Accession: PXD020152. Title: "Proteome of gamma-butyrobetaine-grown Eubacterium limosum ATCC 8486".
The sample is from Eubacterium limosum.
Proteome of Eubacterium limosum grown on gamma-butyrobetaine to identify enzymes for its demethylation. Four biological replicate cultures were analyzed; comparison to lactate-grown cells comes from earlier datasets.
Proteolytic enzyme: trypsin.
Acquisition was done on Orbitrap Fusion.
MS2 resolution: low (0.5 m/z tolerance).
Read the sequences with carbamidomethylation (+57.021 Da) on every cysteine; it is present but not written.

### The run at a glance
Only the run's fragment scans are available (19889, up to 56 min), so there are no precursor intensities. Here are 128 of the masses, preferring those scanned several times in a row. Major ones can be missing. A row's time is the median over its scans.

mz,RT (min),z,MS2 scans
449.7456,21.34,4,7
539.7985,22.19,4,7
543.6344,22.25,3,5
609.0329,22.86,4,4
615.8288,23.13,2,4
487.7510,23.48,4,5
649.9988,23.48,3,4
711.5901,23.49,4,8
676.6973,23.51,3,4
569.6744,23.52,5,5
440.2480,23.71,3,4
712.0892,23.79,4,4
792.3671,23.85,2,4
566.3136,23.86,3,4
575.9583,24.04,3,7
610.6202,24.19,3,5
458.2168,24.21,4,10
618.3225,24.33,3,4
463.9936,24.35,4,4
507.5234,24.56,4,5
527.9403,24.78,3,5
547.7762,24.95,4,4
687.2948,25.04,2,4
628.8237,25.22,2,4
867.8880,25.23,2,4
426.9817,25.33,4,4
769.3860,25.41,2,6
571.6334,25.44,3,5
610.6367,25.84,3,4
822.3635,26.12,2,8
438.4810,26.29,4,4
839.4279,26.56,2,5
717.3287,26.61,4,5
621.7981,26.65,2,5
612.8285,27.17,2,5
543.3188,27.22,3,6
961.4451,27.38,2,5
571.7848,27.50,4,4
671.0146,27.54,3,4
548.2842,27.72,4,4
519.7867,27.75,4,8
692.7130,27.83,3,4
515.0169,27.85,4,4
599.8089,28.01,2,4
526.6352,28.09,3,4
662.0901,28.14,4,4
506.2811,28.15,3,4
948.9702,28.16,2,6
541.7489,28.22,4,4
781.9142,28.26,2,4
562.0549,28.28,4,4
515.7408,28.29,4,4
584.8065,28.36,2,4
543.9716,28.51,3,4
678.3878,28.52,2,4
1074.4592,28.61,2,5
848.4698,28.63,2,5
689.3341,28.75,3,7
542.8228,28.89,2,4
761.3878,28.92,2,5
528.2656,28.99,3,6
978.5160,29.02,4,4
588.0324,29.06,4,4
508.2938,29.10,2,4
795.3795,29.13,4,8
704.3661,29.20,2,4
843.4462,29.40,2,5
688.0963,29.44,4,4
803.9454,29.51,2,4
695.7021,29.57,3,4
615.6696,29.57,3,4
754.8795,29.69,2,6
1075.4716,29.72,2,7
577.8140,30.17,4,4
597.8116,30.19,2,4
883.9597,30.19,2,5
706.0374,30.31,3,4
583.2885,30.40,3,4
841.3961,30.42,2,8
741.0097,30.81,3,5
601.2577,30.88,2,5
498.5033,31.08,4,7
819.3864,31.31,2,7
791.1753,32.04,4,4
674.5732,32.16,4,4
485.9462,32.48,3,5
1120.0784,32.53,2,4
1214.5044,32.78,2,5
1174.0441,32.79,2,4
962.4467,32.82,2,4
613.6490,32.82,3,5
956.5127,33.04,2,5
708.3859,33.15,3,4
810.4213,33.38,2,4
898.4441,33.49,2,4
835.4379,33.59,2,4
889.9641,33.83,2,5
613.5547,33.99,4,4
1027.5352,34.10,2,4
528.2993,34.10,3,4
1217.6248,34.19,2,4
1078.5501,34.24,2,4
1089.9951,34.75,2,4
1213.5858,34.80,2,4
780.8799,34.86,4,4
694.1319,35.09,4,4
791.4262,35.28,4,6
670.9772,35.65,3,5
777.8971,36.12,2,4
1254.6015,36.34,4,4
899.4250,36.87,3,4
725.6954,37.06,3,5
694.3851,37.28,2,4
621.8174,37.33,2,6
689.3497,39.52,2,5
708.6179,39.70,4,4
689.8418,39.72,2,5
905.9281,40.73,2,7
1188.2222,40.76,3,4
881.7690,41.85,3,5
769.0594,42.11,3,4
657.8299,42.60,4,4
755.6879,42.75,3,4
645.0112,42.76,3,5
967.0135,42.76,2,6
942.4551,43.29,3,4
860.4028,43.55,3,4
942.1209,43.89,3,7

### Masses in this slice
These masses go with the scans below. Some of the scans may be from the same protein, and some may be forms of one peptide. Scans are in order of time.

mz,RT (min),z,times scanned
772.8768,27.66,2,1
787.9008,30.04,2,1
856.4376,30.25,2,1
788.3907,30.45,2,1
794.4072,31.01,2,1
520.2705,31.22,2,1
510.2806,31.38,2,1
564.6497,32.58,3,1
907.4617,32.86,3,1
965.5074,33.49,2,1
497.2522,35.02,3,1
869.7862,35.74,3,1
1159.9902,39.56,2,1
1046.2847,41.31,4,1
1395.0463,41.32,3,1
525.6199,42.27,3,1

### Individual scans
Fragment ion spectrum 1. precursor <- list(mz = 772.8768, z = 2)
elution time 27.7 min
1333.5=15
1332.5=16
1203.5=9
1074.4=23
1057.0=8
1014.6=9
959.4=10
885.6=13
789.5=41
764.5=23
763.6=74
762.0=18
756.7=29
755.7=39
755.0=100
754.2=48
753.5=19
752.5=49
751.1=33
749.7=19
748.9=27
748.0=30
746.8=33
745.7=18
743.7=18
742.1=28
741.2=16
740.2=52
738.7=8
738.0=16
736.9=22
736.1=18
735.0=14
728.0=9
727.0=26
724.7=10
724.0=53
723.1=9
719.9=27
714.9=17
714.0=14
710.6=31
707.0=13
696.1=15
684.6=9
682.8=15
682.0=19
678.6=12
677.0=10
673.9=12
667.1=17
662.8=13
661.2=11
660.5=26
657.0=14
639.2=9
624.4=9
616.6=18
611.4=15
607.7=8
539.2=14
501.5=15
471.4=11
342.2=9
First choice: VLEEN[+0.9840]GLEQEVER
Confidence in the match: high
From: Four-carbon acid sugar kinase family protein (PTZ04_01555, A0ABT5UJ49)
Assignments: 660.5 y5, 789.5 y6, 1203.5 y10, 667.1 y11^2+, 342.2 b3, 471.4 b4, 885.6 b8, 763.6 p-H2O^2+

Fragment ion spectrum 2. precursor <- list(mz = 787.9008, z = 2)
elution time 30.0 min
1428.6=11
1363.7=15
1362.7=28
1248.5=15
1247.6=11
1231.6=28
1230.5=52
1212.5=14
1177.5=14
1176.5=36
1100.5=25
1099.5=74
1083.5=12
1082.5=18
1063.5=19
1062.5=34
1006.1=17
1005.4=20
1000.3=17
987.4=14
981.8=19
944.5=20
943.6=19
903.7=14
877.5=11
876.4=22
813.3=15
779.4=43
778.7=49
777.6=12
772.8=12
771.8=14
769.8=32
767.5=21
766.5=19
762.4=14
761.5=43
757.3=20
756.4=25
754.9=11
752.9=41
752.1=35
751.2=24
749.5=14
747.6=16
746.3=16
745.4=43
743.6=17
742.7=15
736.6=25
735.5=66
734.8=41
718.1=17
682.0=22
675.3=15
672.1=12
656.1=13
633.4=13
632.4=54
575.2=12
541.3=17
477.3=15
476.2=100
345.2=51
First choice: VIDANGEMLGVMPTK
Confidence in the match: high
From: Translation initiation factor IF-3 (infC, A0A6N3H199)
Assignments: 345.2 y3, 476.2 y4, 575.2 y5, 632.4 y6, 745.4 y7, 876.4 y8, 1005.4 y9, 1062.5 y10, 1176.5 y11, 1247.6 y12, 1362.7 y13, 682.0 y13^2+, 943.6 b9, 1000.3 b10, 1099.5 b11, 1230.5 b12, 1428.6 b14, 813.3 b8-NH3, 1082.5 b11-NH3, 1212.5 b12-H2O, 778.7 p-H2O^2+, 477.3 y4 M+1, 633.4 y6 M+1, 746.3 y7 M+1, 877.5 y8 M+1, 1063.5 y10 M+1, 1083.5 b11-NH3 M+1, 1100.5 b11 M+1, 1177.5 y11 M+1, 1231.6 b12 M+1, 1363.7 y13 M+1

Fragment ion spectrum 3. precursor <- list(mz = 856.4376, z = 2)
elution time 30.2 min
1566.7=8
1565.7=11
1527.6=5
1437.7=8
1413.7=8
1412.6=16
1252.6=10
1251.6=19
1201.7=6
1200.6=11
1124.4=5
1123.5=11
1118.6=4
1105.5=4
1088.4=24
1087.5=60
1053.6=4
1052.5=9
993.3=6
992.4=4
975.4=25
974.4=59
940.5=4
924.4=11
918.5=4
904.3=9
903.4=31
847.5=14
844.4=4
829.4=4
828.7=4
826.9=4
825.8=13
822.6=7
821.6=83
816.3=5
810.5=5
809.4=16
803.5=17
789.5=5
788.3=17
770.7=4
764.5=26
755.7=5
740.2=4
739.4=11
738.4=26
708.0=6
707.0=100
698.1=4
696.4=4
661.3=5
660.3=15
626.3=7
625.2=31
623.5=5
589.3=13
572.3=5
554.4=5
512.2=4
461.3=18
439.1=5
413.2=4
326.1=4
First choice: IADPDIIADQAQWQK
Confidence in the match: high
From: Peptide chain release factor 1 (prfA, A0AAC9QTY3)
Assignments: 461.3 y3, 589.3 y4, 660.3 y5, 788.3 y6, 903.4 y7, 974.4 y8, 1087.5 y9, 1200.6 y10, 1412.6 y12, 707.0 y12^2+, 1527.6 y13, 764.5 y13^2+, 512.2 b5, 625.2 b6, 738.4 b7, 809.4 b8, 924.4 b9, 1052.5 b10, 1123.5 b11, 1251.6 b12, 1437.7 b13, 1565.7 b14, 572.3 y4-NH3, 1105.5 b11-H2O, 847.5 p-H2O^2+, 626.3 b6 M+1, 661.3 y5 M+1, 739.4 b7 M+1, 789.5 y6 M+1, 810.5 b8 M+1, 904.3 y7 M+1, 975.4 y8 M+1, 1053.6 b10 M+1, 1088.4 y9 M+1, 1124.4 b11 M+1, 1201.7 y10 M+1, 1252.6 b12 M+1, 1413.7 y12 M+1, 1566.7 b14 M+1

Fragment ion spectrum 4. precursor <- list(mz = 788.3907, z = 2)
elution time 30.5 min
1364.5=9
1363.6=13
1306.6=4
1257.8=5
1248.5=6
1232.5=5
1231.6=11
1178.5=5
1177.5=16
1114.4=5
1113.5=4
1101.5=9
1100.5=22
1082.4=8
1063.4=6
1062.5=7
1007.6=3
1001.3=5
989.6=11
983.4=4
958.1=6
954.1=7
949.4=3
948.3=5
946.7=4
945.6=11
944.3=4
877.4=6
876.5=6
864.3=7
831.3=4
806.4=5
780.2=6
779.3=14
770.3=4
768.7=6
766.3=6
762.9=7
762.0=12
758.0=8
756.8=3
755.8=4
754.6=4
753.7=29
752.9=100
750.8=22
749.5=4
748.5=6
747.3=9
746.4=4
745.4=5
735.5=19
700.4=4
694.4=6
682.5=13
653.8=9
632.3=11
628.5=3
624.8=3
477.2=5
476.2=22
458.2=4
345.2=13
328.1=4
Against scan 2, the neutral mass is about 0.98 Da heavier. The peaks in common include that scan's y3, y4, y6, y7, y8 and y10.
First choice: VIDAN[+0.9840]GEMLGVMPTK
Confidence in the match: fairly high
From: Translation initiation factor IF-3 (infC, A0A6N3H199)
Assignments: 345.2 y3, 476.2 y4, 632.3 y6, 745.4 y7, 876.5 y8, 1062.5 y10, 1177.5 y11, 1248.5 y12, 624.8 y12^2+, 1363.6 y13, 682.5 y13^2+, 700.4 b7, 831.3 b8, 1100.5 b11, 1231.6 b12, 458.2 y4-H2O, 983.4 b10-H2O, 1082.4 b11-H2O, 779.3 p-H2O^2+, 477.2 y4 M+1, 1063.4 y10 M+1, 1101.5 b11 M+1, 1178.5 y11 M+1, 1232.5 b12 M+1, 1364.5 y13 M+1

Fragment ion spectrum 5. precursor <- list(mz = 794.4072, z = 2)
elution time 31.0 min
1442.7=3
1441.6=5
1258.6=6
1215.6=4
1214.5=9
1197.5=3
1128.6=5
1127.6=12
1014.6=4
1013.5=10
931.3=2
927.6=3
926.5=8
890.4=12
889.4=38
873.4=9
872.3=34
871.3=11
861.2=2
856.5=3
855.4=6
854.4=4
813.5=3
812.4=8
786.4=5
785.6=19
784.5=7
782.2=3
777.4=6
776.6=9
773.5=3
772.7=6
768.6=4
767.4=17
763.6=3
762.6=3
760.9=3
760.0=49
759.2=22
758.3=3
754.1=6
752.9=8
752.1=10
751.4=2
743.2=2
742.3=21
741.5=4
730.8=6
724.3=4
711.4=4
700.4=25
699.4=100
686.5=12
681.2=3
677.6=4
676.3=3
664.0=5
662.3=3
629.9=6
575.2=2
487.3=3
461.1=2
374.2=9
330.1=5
First choice: SEIMNSNIPDIGGIK
Confidence in the match: high
From: Peptide chain release factor 1 (prfA, A0AAC9QTY3)
Assignments: 374.2 y4, 487.3 y5, 699.4 y7, 812.4 y8, 926.5 y9, 1013.5 y10, 1127.6 y11, 1258.6 y12, 629.9 y12^2+, 686.5 y13^2+, 330.1 b3, 461.1 b4, 575.2 b5, 662.3 b6, 889.4 b8, 1214.5 b11, 1441.6 b14, 758.3 b7-H2O, 759.2 b7-NH3, 871.3 b8-H2O, 872.3 b8-NH3, 1197.5 b11-NH3, 785.6 p-H2O^2+, 700.4 y7 M+1, 813.5 y8 M+1, 873.4 b8-NH3 M+1, 890.4 b8 M+1, 927.6 y9 M+1, 1014.6 y10 M+1, 1128.6 y11 M+1, 1215.6 b11 M+1, 1442.7 b14 M+1

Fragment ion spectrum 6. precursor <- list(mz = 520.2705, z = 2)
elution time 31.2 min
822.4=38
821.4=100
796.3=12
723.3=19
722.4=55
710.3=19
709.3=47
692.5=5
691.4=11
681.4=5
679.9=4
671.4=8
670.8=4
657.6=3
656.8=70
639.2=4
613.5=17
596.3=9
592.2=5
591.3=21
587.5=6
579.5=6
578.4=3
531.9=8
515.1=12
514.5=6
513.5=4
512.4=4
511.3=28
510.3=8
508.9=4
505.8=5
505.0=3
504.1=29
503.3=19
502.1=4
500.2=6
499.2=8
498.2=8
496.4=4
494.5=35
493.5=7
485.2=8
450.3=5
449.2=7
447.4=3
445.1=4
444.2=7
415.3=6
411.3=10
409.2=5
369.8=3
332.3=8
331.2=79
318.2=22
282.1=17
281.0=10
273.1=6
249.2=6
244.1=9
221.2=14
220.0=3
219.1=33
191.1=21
First choice: SMVMFLSPK
Confidence in the match: high
From: Translation initiation factor IF-3 (infC, A0A6N3H199)
Assignments: 244.1 y2, 331.2 y3, 444.2 y4, 591.3 y5, 722.4 y6, 821.4 y7, 411.3 y7^2+, 219.1 b2, 318.2 b3, 449.2 b4, 596.3 b5, 709.3 b6, 796.3 b7, 191.1 a2, 511.3 p-H2O^2+, 592.2 y5 M+1, 710.3 b6 M+1, 723.3 y6 M+1, 822.4 y7 M+1

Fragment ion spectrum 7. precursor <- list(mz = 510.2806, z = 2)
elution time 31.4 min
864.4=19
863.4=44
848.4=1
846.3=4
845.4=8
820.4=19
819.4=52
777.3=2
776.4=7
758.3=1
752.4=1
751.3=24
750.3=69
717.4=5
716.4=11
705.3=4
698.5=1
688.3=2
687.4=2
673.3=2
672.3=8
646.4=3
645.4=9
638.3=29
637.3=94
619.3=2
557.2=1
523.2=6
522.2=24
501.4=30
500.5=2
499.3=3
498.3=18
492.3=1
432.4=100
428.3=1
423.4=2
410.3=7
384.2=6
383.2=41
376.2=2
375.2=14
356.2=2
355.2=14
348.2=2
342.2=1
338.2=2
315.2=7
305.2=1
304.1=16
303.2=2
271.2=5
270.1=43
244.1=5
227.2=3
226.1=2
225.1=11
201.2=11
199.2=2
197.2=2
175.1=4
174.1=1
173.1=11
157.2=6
First choice: GVLLDFAER
Confidence in the match: high
From: Translation initiation factor IF-3 (infC, A0A6N3H199)
Assignments: 175.1 y1, 304.1 y2, 375.2 y3, 522.2 y4, 637.3 y5, 750.3 y6, 863.4 y7, 432.4 y7^2+, 270.1 b3, 383.2 b4, 498.3 b5, 645.4 b6, 716.4 b7, 845.4 b8, 355.2 a4, 501.4 p-H2O^2+, 376.2 y3 M+1, 384.2 b4 M+1, 499.3 b5 M+1, 523.2 y4 M+1, 638.3 y5 M+1, 646.4 b6 M+1, 717.4 b7 M+1, 751.3 y6 M+1, 864.4 y7 M+1

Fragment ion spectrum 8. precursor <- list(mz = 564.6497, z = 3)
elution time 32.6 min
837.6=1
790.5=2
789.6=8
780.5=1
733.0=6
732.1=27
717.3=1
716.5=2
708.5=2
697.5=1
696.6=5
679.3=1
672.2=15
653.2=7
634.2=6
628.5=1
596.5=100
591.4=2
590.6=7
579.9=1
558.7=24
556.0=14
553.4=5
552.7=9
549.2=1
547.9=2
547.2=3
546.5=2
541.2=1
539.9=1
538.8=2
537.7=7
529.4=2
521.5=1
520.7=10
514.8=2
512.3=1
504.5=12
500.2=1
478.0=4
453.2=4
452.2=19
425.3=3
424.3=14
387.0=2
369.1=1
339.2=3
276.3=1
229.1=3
First choice: LDASILTTFKPIDEK as its M+1 isotope
Confidence in the match: high
From: Four-carbon acid sugar kinase family protein (PTZ04_01555, A0ABT5UJ49)
Assignments: 504.5 y4, 596.5 y10^2+, 653.2 y11^2+, 696.6 y12^2+, 732.1 y13^2+, 789.6 y14^2+, 229.1 b2, 708.5 b13^2+, 520.7 y14-H2O^3+, 558.7 p-H2O^3+

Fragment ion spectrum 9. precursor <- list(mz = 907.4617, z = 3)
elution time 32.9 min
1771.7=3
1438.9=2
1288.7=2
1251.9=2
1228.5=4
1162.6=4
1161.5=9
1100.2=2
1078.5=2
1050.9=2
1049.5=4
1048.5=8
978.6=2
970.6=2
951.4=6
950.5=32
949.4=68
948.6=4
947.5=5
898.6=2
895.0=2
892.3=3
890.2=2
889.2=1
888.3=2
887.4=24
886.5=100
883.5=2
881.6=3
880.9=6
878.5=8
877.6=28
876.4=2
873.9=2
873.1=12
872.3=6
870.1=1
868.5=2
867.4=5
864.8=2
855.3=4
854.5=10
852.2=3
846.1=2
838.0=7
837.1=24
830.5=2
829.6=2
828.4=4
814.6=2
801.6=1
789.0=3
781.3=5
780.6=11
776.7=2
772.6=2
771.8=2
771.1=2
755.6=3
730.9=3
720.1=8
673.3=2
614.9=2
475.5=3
First choice: FTIGNVHYVQEGDVLVPAGETEFAK
Confidence in the match: fairly high
From: Four-carbon acid sugar kinase family protein (PTZ04_01555, A0ABT5UJ49)
Assignments: 852.2 y8, 949.4 y9, 475.5 y9^2+, 1048.5 y10, 1161.5 y11, 895.0 y17^2+, 730.9 b13^2+, 780.6 b14^2+, 837.1 b15^2+, 1771.7 b16, 886.5 b16^2+, 970.6 b18^2+, 877.6 b16-H2O^2+, 950.5 y9 M+1, 1049.5 y10 M+1, 1162.6 y11 M+1

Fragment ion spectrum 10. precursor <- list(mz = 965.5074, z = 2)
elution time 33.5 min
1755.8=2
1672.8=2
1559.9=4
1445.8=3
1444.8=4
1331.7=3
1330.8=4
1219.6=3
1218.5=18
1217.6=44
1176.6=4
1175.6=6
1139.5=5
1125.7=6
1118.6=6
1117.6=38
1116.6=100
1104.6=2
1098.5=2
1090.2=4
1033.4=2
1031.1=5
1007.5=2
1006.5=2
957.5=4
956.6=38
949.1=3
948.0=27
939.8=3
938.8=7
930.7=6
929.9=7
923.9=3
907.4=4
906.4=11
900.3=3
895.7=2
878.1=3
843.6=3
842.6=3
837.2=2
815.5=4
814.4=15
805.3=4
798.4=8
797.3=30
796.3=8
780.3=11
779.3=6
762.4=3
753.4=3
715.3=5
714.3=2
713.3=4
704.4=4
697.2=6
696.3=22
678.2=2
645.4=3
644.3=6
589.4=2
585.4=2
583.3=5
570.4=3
First choice: QELDNLTPITTDTDILK
Confidence in the match: high
From: Uncharacterized protein (B2M23_07325, A0AAC9QTF2)
Assignments: 589.4 y5, 704.4 y6, 805.3 y7, 906.4 y8, 1116.6 y10, 1217.6 y11, 1330.8 y12, 1444.8 y13, 1559.9 y14, 780.3 y14^2+, 1672.8 y15, 837.2 y15^2+, 713.3 b6, 814.4 b7, 1125.7 b10, 1098.5 y10-H2O, 583.3 b5-NH3, 696.3 b6-NH3, 796.3 b7-H2O, 797.3 b7-NH3, 1006.5 b9-H2O, 1007.5 b9-NH3, 1755.8 a16, 956.6 p-H2O^2+, 697.2 b6-NH3 M+1, 798.4 b7-NH3 M+1, 815.5 b7 M+1, 907.4 y8 M+1, 1117.6 y10 M+1, 1218.5 y11 M+1, 1331.7 y12 M+1, 1445.8 y13 M+1

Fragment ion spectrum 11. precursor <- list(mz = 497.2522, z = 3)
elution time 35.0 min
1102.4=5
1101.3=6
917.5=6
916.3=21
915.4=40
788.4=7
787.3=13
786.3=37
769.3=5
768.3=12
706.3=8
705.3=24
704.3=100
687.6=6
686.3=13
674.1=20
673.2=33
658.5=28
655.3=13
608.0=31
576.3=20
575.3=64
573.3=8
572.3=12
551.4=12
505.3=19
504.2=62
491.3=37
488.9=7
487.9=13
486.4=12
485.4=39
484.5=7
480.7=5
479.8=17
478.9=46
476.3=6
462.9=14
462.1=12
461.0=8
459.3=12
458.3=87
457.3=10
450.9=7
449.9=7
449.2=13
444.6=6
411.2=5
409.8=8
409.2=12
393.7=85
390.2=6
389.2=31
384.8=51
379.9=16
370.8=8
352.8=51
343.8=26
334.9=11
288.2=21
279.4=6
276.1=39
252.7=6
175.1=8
First choice: IDDLDTIEADLTR
Confidence in the match: high
From: Uncharacterized protein (B2M23_07325, A0AAC9QTF2)
Assignments: 175.1 y1, 276.1 y2, 389.2 y3, 504.2 y4, 252.7 y4^2+, 575.3 y5, 288.2 y5^2+, 704.3 y6, 352.8 y6^2+, 409.2 y7^2+, 457.3 b4, 572.3 b5, 673.2 b6, 786.3 b7, 393.7 b7^2+, 915.4 b8, 458.3 b8^2+, 1101.3 b10, 551.4 b10^2+, 608.0 b11^2+, 658.5 b12^2+, 686.3 y6-H2O, 343.8 y6-H2O^2+, 768.3 b7-H2O, 384.8 b7-H2O^2+, 449.2 b8-H2O^2+, 491.3 p-H2O^3+, 390.2 y3 M+1, 505.3 y4 M+1, 576.3 y5 M+1, 705.3 y6 M+1, 769.3 b7-H2O M+1, 787.3 b7 M+1, 916.3 b8 M+1, 1102.4 b10 M+1

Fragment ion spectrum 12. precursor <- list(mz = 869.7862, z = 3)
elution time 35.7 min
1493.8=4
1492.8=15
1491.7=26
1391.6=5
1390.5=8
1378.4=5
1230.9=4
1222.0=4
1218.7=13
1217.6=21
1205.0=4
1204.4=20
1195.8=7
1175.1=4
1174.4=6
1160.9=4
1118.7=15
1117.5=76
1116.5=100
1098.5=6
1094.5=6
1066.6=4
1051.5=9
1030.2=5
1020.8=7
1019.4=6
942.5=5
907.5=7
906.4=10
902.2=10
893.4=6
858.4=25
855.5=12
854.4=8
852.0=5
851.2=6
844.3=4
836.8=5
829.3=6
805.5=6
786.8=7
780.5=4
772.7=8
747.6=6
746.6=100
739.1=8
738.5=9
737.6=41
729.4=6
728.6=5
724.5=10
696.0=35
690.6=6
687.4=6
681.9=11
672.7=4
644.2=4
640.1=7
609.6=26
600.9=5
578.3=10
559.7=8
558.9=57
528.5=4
Compared with scan 10, the neutral mass is about 677.34 Da heavier. Recurring here: that scan's y7, y8, y10, y11, y14^2+ and y15^2+. Shifted by that mass: that scan's b6 to 1390.5 (b12 here), b7 to 1491.7 (b13 here).
First choice: TVSDFKQELDNLTPITTDTDILK
Confidence in the match: high
From: Uncharacterized protein (B2M23_07325, A0AAC9QTF2)
Assignments: 805.5 y7, 906.4 y8, 1019.4 y9, 1116.5 y10, 558.9 y10^2+, 1217.6 y11, 609.6 y11^2+, 780.5 y14^2+, 836.8 y15^2+, 1204.4 y21^2+, 1390.5 b12, 696.0 b12^2+, 1491.7 b13, 746.6 b13^2+, 902.2 b16^2+, 1174.4 b21^2+, 1098.5 y10-H2O, 1051.5 b19-H2O^2+, 907.5 y8 M+1, 1117.5 y10 M+1, 1218.7 y11 M+1, 1391.6 b12 M+1, 1492.8 b13 M+1

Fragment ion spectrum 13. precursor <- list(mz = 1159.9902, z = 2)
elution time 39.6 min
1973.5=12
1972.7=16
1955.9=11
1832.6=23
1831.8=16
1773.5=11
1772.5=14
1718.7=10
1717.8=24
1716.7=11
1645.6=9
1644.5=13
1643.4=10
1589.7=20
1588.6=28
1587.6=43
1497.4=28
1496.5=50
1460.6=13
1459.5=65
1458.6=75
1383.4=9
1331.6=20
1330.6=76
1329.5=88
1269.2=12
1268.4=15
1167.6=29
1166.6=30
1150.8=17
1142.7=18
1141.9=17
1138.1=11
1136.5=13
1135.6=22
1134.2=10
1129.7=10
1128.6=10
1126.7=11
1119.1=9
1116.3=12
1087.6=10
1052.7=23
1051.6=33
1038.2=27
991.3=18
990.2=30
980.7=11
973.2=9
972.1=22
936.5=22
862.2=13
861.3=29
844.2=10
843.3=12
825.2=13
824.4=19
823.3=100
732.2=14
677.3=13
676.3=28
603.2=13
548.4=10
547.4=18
First choice: DEDQDEEEYDDIFESLVTK
Confidence in the match: high
From: Uncharacterized protein (B2M23_07325, A0AAC9QTF2)
Assignments: 547.4 y5, 676.3 y6, 823.3 y7, 936.5 y8, 1051.6 y9, 1166.6 y10, 1329.5 y11, 1458.6 y12, 1587.6 y13, 1716.7 y14, 1831.8 y15, 980.7 y16^2+, 1038.2 y17^2+, 603.2 b5, 732.2 b6, 861.3 b7, 990.2 b8, 1268.4 b10, 1383.4 b11, 1496.5 b12, 1643.4 b13, 1772.5 b14, 1972.7 b16, 843.3 b7-H2O, 972.1 b8-H2O, 1150.8 p-H2O^2+, 677.3 y6 M+1, 824.4 y7 M+1, 862.2 b7 M+1, 991.3 b8 M+1, 1052.7 y9 M+1, 1269.2 b10 M+1, 1330.6 y11 M+1, 1459.5 y12 M+1, 1497.4 b12 M+1, 1588.6 y13 M+1, 1644.5 b13 M+1, 1773.5 b14 M+1, 1973.5 b16 M+1

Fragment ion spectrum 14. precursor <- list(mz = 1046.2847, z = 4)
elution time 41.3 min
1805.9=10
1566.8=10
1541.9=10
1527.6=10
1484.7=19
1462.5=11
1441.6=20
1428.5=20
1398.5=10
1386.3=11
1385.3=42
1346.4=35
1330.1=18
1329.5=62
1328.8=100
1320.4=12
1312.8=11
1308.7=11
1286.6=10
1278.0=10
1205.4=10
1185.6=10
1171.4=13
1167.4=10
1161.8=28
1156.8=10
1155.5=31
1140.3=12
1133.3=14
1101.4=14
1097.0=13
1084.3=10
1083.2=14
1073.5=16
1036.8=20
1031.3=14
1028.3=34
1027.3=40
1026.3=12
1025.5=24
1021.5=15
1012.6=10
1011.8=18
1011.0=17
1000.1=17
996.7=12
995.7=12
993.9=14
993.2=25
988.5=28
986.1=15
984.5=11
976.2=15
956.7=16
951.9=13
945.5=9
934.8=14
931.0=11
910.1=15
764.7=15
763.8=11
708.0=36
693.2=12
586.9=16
First choice: KPVEFEDVEVQILPDEVLLESDDSEIIIDQGDLEAIK
Confidence in the match: fairly high
From: Uncharacterized protein (B2M23_07325, A0AAC9QTF2)
Assignments: 988.5 y9, 1101.4 y10, 931.0 y17^2+, 995.7 y18^2+, 1328.8 y24^2+, 1385.3 y25^2+, 1073.5 b9, 586.9 b10^2+, 1097.0 b19^2+, 1161.8 b20^2+, 1205.4 b21^2+, 1320.4 b23^2+, 1428.5 b25^2+, 1484.7 b26^2+, 1805.9 b32^2+, 1155.5 b10-NH3

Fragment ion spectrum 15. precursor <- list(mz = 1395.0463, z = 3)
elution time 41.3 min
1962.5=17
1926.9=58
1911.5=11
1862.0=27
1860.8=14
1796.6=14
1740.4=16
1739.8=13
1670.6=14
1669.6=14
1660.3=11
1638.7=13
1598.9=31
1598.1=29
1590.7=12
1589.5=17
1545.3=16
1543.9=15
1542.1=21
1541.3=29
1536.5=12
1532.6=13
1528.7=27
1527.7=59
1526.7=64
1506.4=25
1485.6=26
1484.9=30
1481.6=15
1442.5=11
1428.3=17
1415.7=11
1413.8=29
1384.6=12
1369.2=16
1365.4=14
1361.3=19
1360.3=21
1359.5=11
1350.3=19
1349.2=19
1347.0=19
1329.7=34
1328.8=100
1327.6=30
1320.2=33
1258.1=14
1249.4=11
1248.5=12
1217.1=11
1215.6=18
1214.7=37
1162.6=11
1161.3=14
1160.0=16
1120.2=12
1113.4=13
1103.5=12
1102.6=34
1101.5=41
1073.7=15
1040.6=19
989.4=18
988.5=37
First choice: KPVEFEDVEVQILPDEVLLESDDSEIIIDQGDLEAIK as its M+1 isotope
Confidence in the match: fairly high
From: Uncharacterized protein (B2M23_07325, A0AAC9QTF2)
Assignments: 988.5 y9, 1101.5 y10, 1214.7 y11, 1327.6 y12, 1543.9 y14, 1860.8 y17, 1328.8 y24^2+, 1669.6 y30^2+, 1413.8 b12, 1526.7 b13, 1040.6 b18^2+, 1320.2 b23^2+, 1428.3 b25^2+, 1484.9 b26^2+, 1541.3 b27^2+, 1598.1 b28^2+, 1862.0 b33^2+, 1926.9 b34^2+, 989.4 y9 M+1, 1102.6 y10 M+1, 1215.6 y11 M+1, 1527.7 b13 M+1

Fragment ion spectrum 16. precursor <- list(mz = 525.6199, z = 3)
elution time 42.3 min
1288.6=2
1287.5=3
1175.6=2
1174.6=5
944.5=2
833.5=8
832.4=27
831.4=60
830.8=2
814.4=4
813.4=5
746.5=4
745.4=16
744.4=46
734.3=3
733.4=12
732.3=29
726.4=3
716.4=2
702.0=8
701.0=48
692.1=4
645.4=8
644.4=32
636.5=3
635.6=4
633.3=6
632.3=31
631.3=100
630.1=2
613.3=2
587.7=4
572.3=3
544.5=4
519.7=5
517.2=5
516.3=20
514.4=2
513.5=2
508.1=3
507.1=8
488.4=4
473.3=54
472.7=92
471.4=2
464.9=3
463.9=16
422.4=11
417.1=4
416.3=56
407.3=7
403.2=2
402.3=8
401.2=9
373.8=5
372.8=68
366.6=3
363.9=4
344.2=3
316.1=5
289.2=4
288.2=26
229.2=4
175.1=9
First choice: QFIVDEVLDDLIR
Confidence in the match: high
From: Uncharacterized protein (B2M23_07325, A0AAC9QTF2)
Assignments: 175.1 y1, 288.2 y2, 401.2 y3, 516.3 y4, 631.3 y5, 744.4 y6, 372.8 y6^2+, 422.4 y7^2+, 544.5 y9^2+, 488.4 b4, 732.3 b6, 366.6 b6^2+, 831.4 b7, 416.3 b7^2+, 944.5 b8, 472.7 b8^2+, 1174.6 b10, 587.7 b10^2+, 644.4 b11^2+, 701.0 b12^2+, 613.3 y5-H2O, 726.4 y6-H2O, 813.4 b7-H2O, 407.3 b7-H2O^2+, 463.9 b8-H2O^2+, 517.2 y4 M+1, 632.3 y5 M+1, 733.4 b6 M+1, 745.4 y6 M+1, 832.4 b7 M+1, 1175.6 b10 M+1

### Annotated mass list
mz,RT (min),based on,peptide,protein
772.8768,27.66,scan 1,VLEEN[+0.9840]GLEQEVER,Four-carbon acid sugar kinase family protein (A0ABT5UJ49)
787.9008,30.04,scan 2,VIDANGEMLGVMPTK,infC
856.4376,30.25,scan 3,IADPDIIADQAQWQK,prfA
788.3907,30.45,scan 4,VIDAN[+0.9840]GEMLGVMPTK,infC
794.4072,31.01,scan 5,SEIMNSNIPDIGGIK,prfA
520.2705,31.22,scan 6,SMVMFLSPK,infC
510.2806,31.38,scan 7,GVLLDFAER,infC
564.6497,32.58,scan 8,LDASILTTFKPIDEK as its M+1 isotope,Four-carbon acid sugar kinase family protein (A0ABT5UJ49)
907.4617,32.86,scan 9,FTIGNVHYVQEGDVLVPAGETEFAK,Four-carbon acid sugar kinase family protein (A0ABT5UJ49)
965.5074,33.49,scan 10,QELDNLTPITTDTDILK,Uncharacterized protein (A0AAC9QTF2)
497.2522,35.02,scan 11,IDDLDTIEADLTR,Uncharacterized protein (A0AAC9QTF2)
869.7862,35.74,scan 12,TVSDFKQELDNLTPITTDTDILK,Uncharacterized protein (A0AAC9QTF2)
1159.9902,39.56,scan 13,DEDQDEEEYDDIFESLVTK,Uncharacterized protein (A0AAC9QTF2)
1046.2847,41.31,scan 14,KPVEFEDVEVQILPDEVLLESDDSEIIIDQGDLEAIK,Uncharacterized protein (A0AAC9QTF2)
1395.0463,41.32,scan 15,KPVEFEDVEVQILPDEVLLESDDSEIIIDQGDLEAIK as its M+1 isotope,Uncharacterized protein (A0AAC9QTF2)
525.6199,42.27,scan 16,QFIVDEVLDDLIR,Uncharacterized protein (A0AAC9QTF2)

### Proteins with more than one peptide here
- Scans 1, 8 and 9: 3 peptides of Four-carbon acid sugar kinase family protein (PTZ04_01555, A0ABT5UJ49). These scans cover residues 5-19, 158-182 and 336-348 of its 477 residues.
- Scans 2, 4, 6 and 7: 3 peptides of Translation initiation factor IF-3 (infC, A0A6N3H199). These scans cover residues 42-56, 159-167 and 184-192 of its 195 residues.
- Scans 3 and 5: 2 peptides of Peptide chain release factor 1 (prfA, A0AAC9QTY3). These scans cover residues 19-33 and 146-160 of its 357 residues.
- Scans 10, 11, 12, 13, 14, 15 and 16: 6 peptides of Uncharacterized protein (B2M23_07325, A0AAC9QTF2). These scans cover residues 139-157, 372-394, 410-422, 431-443 and 459-495 of its 504 residues.